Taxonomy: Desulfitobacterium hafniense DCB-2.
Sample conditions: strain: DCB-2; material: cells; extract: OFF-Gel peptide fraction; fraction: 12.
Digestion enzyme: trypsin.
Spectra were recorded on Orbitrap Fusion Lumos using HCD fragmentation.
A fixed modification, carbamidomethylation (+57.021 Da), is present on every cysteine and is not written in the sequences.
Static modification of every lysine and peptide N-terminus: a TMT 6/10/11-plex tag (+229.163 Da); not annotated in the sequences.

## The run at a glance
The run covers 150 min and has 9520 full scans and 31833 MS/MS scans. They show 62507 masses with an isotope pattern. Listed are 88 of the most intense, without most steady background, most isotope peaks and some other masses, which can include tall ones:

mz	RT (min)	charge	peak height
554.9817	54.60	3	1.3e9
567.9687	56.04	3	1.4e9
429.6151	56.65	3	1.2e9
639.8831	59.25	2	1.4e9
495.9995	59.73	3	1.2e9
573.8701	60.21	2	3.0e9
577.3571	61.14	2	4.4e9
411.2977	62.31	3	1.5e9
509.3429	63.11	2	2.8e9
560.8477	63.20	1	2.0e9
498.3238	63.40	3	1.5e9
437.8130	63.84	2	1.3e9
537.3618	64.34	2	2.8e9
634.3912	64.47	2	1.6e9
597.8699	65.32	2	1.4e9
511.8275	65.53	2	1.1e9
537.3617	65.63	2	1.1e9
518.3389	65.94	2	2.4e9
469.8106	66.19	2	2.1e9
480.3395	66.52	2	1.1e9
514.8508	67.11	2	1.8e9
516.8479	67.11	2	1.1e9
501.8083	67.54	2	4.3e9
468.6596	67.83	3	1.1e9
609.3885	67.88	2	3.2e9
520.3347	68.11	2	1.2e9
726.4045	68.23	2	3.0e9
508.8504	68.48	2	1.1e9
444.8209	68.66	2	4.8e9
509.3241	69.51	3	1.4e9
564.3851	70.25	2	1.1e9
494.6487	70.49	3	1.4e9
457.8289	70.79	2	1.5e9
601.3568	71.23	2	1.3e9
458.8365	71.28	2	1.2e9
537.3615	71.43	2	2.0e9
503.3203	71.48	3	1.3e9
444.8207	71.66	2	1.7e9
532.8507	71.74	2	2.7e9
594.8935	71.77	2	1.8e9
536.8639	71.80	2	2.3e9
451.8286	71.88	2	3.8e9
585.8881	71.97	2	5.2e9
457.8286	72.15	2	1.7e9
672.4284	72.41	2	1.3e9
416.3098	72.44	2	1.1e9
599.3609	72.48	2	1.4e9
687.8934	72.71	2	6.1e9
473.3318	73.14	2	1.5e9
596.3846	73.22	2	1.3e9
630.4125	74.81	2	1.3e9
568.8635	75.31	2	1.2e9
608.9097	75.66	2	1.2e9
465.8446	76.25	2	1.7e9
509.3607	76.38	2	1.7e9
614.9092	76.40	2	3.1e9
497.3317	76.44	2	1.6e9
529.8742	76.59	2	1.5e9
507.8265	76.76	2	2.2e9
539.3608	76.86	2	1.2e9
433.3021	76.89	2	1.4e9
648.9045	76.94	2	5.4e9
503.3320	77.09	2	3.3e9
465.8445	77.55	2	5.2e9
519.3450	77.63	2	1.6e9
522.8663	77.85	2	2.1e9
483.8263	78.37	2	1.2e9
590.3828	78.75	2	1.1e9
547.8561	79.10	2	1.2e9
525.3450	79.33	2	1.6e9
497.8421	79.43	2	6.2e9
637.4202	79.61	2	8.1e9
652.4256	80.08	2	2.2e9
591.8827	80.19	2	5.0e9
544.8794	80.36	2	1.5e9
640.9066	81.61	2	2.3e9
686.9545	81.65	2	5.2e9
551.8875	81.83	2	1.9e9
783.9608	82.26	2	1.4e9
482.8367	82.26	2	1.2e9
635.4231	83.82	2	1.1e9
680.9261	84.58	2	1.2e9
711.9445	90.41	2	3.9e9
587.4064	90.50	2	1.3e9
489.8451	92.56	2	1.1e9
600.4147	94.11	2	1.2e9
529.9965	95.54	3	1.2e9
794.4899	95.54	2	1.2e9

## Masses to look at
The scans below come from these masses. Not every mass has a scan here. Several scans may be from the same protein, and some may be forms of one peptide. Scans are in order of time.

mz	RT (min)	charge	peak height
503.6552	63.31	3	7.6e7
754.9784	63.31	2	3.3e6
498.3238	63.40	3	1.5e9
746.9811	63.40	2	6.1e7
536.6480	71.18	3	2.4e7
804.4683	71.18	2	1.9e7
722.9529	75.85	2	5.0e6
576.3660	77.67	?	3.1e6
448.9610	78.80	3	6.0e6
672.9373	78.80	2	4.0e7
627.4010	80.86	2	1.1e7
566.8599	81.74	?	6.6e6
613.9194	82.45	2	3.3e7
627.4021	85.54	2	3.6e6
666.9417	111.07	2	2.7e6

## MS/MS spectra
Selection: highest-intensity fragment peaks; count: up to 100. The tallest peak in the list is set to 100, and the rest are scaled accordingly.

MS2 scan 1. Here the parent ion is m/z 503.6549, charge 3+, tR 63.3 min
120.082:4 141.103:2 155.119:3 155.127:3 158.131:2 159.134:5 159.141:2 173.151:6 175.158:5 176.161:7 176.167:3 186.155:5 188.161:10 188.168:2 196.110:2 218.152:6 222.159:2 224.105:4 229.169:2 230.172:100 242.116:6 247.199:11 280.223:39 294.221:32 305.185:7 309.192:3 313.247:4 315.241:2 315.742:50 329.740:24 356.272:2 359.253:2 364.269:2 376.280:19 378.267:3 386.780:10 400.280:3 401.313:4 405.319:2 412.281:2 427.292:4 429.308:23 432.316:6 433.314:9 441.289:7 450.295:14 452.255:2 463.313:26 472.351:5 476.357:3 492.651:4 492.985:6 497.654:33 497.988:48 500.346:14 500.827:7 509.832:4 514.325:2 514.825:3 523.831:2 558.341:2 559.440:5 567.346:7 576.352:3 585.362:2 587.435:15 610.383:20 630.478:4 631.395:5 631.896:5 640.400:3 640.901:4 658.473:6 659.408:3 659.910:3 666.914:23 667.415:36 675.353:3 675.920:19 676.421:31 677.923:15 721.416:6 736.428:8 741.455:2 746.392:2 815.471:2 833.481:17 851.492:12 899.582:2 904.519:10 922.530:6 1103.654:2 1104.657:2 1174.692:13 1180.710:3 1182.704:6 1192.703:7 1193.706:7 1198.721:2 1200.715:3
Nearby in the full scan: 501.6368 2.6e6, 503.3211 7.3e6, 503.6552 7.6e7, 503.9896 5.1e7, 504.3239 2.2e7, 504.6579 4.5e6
Matches:
1. KAP(ox)QFSK (weak)
From: Small ribosomal subunit protein uS9 (rpsI, B8FW05), if the peptide is right
Fragment assignments:
120.08  imm(F)
230.17  tag ion
294.22  b1++
329.74  b2++
359.25  y1-NH3
376.28  y1
441.29  b4-H2O++
450.30  b4++
463.31  y2
497.65  precursor-H2O+++
497.99  precursor-H2O+++ 13C
514.83  b5-H2O++
523.83  b5++
558.34  b6-H2O++
559.44  a1
567.35  b6++
587.44  b1
610.38  y3
630.48  a2
658.47  b2
721.42  y4-NH3
833.48  y5-H2O
851.49  y5
899.58  b4
904.52  y6-H2O
922.53  y6

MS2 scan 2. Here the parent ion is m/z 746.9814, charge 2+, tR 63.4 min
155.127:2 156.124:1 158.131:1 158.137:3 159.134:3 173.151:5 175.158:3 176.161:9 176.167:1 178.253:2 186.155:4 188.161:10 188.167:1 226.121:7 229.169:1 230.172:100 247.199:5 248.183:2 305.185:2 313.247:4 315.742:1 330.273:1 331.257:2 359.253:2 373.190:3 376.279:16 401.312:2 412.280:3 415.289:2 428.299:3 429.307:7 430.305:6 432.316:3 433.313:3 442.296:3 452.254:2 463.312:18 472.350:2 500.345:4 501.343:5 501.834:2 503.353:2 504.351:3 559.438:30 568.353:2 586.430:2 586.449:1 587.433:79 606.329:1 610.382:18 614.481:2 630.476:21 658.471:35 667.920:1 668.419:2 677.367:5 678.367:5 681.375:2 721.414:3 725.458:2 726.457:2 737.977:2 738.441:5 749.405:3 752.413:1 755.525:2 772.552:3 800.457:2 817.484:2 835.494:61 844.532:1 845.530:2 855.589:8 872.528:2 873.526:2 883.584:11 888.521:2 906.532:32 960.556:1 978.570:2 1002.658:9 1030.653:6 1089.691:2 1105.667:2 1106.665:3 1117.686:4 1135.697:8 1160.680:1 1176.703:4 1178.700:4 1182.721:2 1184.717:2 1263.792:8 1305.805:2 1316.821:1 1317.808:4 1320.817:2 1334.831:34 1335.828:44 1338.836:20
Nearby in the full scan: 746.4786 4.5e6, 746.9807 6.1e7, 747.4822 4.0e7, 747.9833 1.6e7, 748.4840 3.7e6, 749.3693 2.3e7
Matches:
1. KAPQFSK (very strong)
From: Small ribosomal subunit protein uS9 (rpsI, B8FW05)
Fragment assignments:
226.12  PQ internal
230.17  tag ion
359.25  y1-NH3
373.19  PQF internal
376.28  y1
442.30  b4++
463.31  y2
559.44  a1
587.43  b1
610.38  y3
630.48  a2
658.47  b2
721.41  y4-NH3
737.98  precursor-H2O++
738.44  y4
755.53  b3
817.48  y5-H2O
835.49  y5
855.59  a4
883.58  b4
888.52  y6-H2O
906.53  y6
1002.66  a5
1030.65  b5
1089.69  a6
1117.69  b6

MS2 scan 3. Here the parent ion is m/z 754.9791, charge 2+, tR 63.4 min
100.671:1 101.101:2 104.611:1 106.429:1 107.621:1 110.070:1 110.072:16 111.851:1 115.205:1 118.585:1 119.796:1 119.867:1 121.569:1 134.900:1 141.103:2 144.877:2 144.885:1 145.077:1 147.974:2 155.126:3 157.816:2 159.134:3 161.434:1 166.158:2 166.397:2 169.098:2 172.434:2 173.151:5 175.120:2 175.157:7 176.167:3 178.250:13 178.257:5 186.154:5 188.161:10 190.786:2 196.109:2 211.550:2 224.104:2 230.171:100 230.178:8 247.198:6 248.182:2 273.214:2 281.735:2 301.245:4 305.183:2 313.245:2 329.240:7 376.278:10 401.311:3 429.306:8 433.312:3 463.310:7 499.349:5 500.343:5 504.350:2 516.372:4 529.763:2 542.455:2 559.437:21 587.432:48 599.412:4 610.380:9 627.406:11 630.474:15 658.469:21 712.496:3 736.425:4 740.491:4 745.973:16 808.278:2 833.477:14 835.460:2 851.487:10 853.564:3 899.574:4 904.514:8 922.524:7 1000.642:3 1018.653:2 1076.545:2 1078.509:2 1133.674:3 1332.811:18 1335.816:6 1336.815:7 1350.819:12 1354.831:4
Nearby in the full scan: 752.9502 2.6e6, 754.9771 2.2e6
Matches:
1. KAP(ox)QFSK (weak)
From: Small ribosomal subunit protein uS9 (rpsI, B8FW05), if the peptide is right
Fragment assignments:
230.17  tag ion
376.28  y1
463.31  y2
559.44  a1
587.43  b1
610.38  y3
630.47  a2
658.47  b2
745.97  precursor-H2O++
833.48  y5-H2O
851.49  y5
899.57  b4
904.51  y6-H2O
922.52  y6
1133.67  b6

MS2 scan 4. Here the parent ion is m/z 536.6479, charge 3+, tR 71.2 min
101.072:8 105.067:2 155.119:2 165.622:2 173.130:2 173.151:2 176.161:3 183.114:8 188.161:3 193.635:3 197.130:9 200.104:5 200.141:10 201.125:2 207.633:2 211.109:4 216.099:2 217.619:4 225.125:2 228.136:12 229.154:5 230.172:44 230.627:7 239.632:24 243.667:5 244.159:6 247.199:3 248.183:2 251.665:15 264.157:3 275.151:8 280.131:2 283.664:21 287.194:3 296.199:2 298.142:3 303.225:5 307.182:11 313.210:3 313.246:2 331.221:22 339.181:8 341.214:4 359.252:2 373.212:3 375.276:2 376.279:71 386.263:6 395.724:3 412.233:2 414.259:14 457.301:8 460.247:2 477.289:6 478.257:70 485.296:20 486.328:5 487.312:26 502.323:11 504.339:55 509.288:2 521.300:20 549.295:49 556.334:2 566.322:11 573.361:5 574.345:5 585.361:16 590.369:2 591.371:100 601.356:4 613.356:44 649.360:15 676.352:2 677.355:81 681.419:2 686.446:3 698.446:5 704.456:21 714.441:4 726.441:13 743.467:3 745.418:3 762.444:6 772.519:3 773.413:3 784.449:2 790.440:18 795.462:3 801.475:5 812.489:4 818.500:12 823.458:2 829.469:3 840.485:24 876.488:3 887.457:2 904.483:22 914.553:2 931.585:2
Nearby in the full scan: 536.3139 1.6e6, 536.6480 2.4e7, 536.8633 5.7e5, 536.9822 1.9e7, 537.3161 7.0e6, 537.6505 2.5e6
Matches:
1. TM(ox)AQLNLSQK (very strong)
From: dITP/XTP pyrophosphatase (Dhaf_4388, B8FVJ1)
Fragment assignments:
101.07  imm(Q)
173.13  LS-CO internal
183.11  LS-H2O internal
200.10  AQ internal
200.14  LN-CO internal
201.13  LS internal
216.10  SQ internal
228.14  LN internal
230.17  tag ion
244.16  y2-NH3++
303.23  a1
331.22  b1
359.25  y1-NH3
376.28  y1
414.26  b2-CH4SO
460.25  b2-H2O
478.26  b2
485.30  b3-CH4SO
486.33  y2-H2O
487.31  y2-NH3
504.34  y2
521.30  a3
549.30  b3
573.36  y3-H2O
574.35  y3-NH3
591.37  y3
613.36  b4-CH4SO
649.36  a4
677.36  b4
686.45  y4-H2O
704.46  y4
726.44  b5-CH4SO
762.44  a5
773.41  b5-NH3
790.44  b5
801.48  y5-NH3
818.50  y5
840.49  b6-CH4SO
876.49  a6
887.46  b6-NH3
904.48  b6
914.55  y6-NH3
931.59  y6

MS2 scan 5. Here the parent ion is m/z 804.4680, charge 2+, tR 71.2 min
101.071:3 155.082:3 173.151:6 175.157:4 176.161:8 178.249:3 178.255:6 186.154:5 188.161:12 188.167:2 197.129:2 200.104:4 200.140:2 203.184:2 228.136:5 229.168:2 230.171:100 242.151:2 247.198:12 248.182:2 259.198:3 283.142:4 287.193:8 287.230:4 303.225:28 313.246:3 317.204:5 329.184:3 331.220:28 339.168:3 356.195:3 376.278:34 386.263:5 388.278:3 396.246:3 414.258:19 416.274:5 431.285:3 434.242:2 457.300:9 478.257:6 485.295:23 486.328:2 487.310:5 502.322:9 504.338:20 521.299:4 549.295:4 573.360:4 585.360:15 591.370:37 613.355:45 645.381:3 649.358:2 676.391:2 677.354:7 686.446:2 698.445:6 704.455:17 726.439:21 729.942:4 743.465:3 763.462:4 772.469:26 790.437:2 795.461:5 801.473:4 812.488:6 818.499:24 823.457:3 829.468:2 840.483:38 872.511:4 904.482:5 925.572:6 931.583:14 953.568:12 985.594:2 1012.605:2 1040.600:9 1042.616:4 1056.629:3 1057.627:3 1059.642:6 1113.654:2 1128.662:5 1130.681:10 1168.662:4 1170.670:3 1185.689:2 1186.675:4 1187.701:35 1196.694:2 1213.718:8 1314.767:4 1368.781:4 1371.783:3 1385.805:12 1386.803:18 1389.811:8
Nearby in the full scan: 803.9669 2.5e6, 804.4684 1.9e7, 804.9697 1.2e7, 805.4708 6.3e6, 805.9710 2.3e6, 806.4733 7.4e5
Same neutral mass as scan 4, at another charge and at about the same time. Recurring here: scan 4's b5, b6, y1, y2, y3, y4, y5 and y6.
Matches:
1. TM(ox)AQLNLSQK (very strong)
From: dITP/XTP pyrophosphatase (Dhaf_4388, B8FVJ1)
Fragment assignments:
101.07  imm(Q)
230.17  tag ion
303.23  a1
329.18  LSQ internal
331.22  b1
356.20  QLN internal
376.28  y1
414.26  b2-CH4SO
478.26  b2
485.30  b3-CH4SO
486.33  y2-H2O
487.31  y2-NH3
504.34  y2
521.30  a3
549.30  b3
573.36  y3-H2O
591.37  y3
613.36  b4-CH4SO
649.36  a4
677.35  b4
686.45  y4-H2O
704.46  y4
726.44  b5-CH4SO
772.47  precursor-CH4SO++
790.44  b5
795.46  precursor-H2O++
801.47  y5-NH3
818.50  y5
840.48  b6-CH4SO
904.48  b6
931.58  y6
953.57  b7-CH4SO
1040.60  b8-CH4SO
1042.62  y7-NH3
1059.64  y7
1113.65  y8-NH3
1130.68  y8
1168.66  b9-CH4SO
1213.72  y9-CH4SO

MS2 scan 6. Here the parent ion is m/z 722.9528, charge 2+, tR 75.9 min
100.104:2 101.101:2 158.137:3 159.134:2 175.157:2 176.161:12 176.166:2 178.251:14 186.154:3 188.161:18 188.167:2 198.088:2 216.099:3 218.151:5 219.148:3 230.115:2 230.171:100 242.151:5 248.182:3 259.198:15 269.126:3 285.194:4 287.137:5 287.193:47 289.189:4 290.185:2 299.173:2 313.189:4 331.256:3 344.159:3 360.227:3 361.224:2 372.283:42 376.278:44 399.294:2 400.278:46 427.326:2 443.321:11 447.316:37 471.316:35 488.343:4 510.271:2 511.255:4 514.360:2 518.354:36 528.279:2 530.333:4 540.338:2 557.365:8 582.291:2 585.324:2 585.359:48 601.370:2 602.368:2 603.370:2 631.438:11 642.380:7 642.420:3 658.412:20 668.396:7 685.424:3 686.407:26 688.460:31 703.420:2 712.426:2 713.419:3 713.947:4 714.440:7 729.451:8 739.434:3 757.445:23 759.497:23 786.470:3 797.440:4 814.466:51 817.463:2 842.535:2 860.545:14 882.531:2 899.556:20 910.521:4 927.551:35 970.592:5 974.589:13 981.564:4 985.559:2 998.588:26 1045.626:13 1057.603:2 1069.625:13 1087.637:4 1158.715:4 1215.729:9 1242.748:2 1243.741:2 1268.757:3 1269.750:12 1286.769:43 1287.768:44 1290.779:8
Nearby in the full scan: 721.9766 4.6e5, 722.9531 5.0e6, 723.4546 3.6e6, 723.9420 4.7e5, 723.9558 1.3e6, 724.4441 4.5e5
Matches:
1. GLANTAGLAAK (moderate)
Fragment assignments:
198.09  NT-H2O internal
216.10  NT internal
230.12  TAG internal
230.17  tag ion
242.15  AGL internal
259.20  a1
269.13  ANT-H2O internal
287.14  ANT internal
287.19  b1
299.17  LAN internal
313.19  AGLA internal
344.16  NTAG internal
372.28  a2
376.28  y1
400.28  b2
443.32  a3
447.32  y2
471.32  b3
518.35  y3
557.37  a4
585.36  b4
631.44  y4
658.41  a5
668.40  b5-H2O
686.41  b5
688.46  y5
713.95  precursor-H2O++
714.44  precursor-NH3++
729.45  a6
739.43  b6-H2O
757.45  b6
759.50  y6
786.47  a7
797.44  b7-NH3
814.47  b7
842.54  y7-H2O
860.55  y7
899.56  a8
910.52  b8-NH3
927.55  b8
970.59  a9
974.59  y8
981.56  b9-NH3
998.59  b9
1045.63  y9
1069.63  b10
1158.72  y10

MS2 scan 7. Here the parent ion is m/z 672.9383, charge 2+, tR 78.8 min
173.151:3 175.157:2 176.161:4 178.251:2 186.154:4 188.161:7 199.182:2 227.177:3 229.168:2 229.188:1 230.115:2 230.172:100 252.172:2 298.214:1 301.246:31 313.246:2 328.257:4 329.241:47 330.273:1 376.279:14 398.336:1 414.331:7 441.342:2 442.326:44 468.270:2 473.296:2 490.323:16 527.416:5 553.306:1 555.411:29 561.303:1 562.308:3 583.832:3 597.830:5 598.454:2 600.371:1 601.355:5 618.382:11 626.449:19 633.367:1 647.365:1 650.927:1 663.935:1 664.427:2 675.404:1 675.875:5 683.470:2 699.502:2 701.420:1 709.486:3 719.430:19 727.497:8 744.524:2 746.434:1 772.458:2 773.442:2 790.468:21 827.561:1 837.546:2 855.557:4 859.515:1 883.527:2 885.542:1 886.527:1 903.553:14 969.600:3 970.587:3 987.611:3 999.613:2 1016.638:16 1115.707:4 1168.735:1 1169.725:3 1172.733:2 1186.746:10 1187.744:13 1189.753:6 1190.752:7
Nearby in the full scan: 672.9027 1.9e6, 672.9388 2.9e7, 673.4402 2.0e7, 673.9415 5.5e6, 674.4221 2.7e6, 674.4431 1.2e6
Matches:
1. VLLATQNK (very strong)
From: dITP/XTP pyrophosphatase (Dhaf_4388, B8FVJ1)
Fragment assignments:
199.18  LL-CO internal
227.18  LL internal
230.12  TQ internal
230.17  tag ion
298.21  LLA internal
301.25  a1
329.24  b1
376.28  y1
414.33  a2
442.33  b2
473.30  y2-NH3
490.32  y2
527.42  a3
555.41  b3
598.45  a4
600.37  y3-H2O
601.36  y3-NH3
618.38  y3
626.45  b4
663.94  precursor-H2O++
664.43  precursor-NH3++
699.50  a5
701.42  y4-H2O
709.49  b5-H2O
719.43  y4
727.50  b5
772.46  y5-H2O
773.44  y5-NH3
790.47  y5
827.56  a6
837.55  b6-H2O
855.56  b6
885.54  y6-H2O
886.53  y6-NH3
903.55  y6
969.60  b7
999.61  y7-NH3
1016.64  y7

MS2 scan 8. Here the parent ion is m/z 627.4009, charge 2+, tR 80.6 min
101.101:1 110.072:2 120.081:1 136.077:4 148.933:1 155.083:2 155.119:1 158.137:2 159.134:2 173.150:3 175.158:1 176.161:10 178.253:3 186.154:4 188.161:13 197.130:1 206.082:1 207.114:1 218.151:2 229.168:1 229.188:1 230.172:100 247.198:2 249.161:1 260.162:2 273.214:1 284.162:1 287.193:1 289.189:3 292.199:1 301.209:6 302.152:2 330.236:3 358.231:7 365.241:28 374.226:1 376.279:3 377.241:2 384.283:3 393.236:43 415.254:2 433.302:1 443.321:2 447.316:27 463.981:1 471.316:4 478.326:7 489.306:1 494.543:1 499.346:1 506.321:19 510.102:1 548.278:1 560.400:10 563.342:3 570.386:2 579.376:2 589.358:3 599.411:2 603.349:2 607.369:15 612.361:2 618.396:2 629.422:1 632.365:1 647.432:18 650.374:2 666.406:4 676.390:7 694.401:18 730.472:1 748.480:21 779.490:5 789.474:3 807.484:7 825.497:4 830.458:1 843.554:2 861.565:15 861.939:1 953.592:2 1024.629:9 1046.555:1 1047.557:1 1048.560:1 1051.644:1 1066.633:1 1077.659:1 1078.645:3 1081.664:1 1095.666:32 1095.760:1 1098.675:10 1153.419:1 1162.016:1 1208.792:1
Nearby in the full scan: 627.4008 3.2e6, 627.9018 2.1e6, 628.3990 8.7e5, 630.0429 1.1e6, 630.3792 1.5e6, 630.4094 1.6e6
Matches:
1. YLTLSAK (moderate)
2. YLTLASK (very weak)
Fragment assignments under the best match:
136.08  imm(Y)
230.17  tag ion
365.24  a1
376.28  y1
393.24  b1
415.25  LTLS internal
447.32  y2
478.33  a2
506.32  b2
579.38  a3
589.36  b3-H2O
607.37  b3
618.40  precursor-H2O++
629.42  y4-H2O
647.43  y4
730.47  y5-H2O
748.48  y5
779.49  a5
789.47  b5-H2O
807.48  b5
843.55  y6-H2O
861.57  y6

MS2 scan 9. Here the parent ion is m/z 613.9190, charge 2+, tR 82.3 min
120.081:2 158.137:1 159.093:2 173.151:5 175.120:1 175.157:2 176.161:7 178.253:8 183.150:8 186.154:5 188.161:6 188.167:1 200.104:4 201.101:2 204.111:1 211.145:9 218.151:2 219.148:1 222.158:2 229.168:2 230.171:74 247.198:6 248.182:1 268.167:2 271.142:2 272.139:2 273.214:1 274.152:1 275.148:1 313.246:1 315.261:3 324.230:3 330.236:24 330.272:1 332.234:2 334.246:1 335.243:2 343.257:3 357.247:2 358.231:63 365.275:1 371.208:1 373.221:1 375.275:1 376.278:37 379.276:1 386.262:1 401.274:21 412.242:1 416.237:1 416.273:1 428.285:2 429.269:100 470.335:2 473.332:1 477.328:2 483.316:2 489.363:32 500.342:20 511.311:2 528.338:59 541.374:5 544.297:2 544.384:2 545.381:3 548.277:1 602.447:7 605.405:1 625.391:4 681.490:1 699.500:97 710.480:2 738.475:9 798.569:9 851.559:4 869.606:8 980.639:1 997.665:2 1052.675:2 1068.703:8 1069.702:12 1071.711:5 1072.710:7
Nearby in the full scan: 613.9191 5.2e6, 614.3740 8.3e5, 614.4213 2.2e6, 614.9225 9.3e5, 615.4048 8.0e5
Matches:
1. QAVPILK (very strong)
From: dITP/XTP pyrophosphatase (Dhaf_4388, B8FVJ1)
Fragment assignments:
183.15  PI-CO internal
211.15  PI internal
230.17  tag ion
268.17  AVP internal
324.23  PIL internal
330.24  a1
358.23  b1
376.28  y1
401.27  a2
412.24  b2-NH3
429.27  b2
489.36  y2
500.34  a3
511.31  b3-NH3
528.34  b3
602.45  y3
605.41  precursor-NH3++
625.39  b4
681.49  y4-H2O
699.50  y4
710.48  a5
738.48  b5
798.57  y5
851.56  b6
869.61  y6

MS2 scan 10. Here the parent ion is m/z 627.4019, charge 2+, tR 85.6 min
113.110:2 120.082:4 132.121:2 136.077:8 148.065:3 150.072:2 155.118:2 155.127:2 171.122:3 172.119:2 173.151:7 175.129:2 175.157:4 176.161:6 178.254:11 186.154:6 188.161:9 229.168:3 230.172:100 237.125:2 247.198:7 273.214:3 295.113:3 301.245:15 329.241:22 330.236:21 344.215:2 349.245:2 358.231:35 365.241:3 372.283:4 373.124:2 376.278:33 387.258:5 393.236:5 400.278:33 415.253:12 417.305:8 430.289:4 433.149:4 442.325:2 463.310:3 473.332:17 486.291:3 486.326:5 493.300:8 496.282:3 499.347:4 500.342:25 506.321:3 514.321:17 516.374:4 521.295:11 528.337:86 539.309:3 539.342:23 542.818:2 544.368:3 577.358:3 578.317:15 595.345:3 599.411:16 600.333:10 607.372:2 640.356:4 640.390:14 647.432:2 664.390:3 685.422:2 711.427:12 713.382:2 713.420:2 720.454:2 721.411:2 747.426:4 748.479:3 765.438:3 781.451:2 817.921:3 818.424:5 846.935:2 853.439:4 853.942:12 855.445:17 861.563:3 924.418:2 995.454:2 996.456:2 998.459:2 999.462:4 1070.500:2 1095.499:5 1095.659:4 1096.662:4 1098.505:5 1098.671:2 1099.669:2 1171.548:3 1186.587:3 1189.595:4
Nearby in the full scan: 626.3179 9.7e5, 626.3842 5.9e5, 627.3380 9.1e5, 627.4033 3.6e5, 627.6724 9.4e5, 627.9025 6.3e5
Matches:
1. YLTLASK (strong)
From: Antitoxin (Dhaf_0122, B8FZA8)
Fragment assignments:
136.08  imm(Y)
230.17  tag ion
365.24  a1
376.28  y1
393.24  b1
463.31  y2
506.32  b2
607.37  b3
647.43  y4
720.45  b4
748.48  y5
861.56  y6

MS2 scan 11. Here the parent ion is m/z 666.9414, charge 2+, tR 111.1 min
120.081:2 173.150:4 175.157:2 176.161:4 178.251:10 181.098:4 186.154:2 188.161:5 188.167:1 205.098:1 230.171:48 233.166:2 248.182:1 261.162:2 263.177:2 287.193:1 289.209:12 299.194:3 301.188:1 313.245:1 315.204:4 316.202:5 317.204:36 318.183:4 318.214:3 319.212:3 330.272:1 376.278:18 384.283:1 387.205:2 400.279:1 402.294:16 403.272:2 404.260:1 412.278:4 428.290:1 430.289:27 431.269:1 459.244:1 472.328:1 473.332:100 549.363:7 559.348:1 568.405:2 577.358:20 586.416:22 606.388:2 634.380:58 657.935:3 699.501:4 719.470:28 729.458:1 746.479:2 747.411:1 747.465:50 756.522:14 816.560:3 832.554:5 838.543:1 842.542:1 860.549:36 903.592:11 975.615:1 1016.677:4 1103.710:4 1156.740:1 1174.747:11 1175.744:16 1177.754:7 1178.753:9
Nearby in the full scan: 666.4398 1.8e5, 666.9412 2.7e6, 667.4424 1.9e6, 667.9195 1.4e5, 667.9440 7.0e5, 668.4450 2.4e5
Matches:
1. SLFGILPK (very strong)
From: Antitoxin (Dhaf_0122, B8FZA8)
Fragment assignments:
120.08  imm(F)
205.10  FG internal
230.17  tag ion
233.17  LF-CO internal
261.16  LF internal
289.21  a1
317.20  b1
318.18  LFG internal
376.28  y1
402.29  a2
412.28  b2-H2O
430.29  b2
431.27  LFGI internal
473.33  y2
549.36  a3
559.35  b3-H2O
568.41  y3-H2O
577.36  b3
586.42  y3
606.39  a4
634.38  b4
657.94  precursor-H2O++
699.50  y4
719.47  a5
729.46  b5-H2O
747.47  b5
756.52  y5
832.55  a6
842.54  b6-H2O
860.55  b6
903.59  y6
1016.68  y7

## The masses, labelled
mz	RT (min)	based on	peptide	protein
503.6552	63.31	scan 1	KAP(ox)QFSK (uncertain)	rpsI, if the peptide is right
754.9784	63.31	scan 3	KAP(ox)QFSK (only a guess)	rpsI, if the peptide is right
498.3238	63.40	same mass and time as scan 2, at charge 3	KAPQFSK	rpsI
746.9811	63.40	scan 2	KAPQFSK	rpsI
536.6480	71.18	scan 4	TM(ox)AQLNLSQK	dITP/XTP pyrophosphatase (B8FVJ1)
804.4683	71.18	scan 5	TM(ox)AQLNLSQK	dITP/XTP pyrophosphatase (B8FVJ1)
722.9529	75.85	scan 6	GLANTAGLAAK (uncertain)	-
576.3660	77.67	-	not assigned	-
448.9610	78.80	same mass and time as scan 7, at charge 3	VLLATQNK	dITP/XTP pyrophosphatase (B8FVJ1)
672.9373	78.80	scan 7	VLLATQNK	dITP/XTP pyrophosphatase (B8FVJ1)
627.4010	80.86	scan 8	YLTLSAK (uncertain)	-
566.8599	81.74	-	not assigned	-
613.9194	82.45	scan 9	QAVPILK	dITP/XTP pyrophosphatase (B8FVJ1)
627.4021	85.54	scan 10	YLTLASK	Antitoxin (B8FZA8)
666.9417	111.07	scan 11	SLFGILPK	Antitoxin (B8FZA8)

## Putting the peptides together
- Scans 4, 5, 7 and 9: 3 peptides of dITP/XTP pyrophosphatase (Dhaf_4388, B8FVJ1). These scans cover residues 9-16, 172-181 and 193-199 of its 208 residues.
- Scans 10 and 11: 2 peptides of Antitoxin (Dhaf_0122, B8FZA8). These scans cover residues 15-21 and 49-56 of its 75 residues.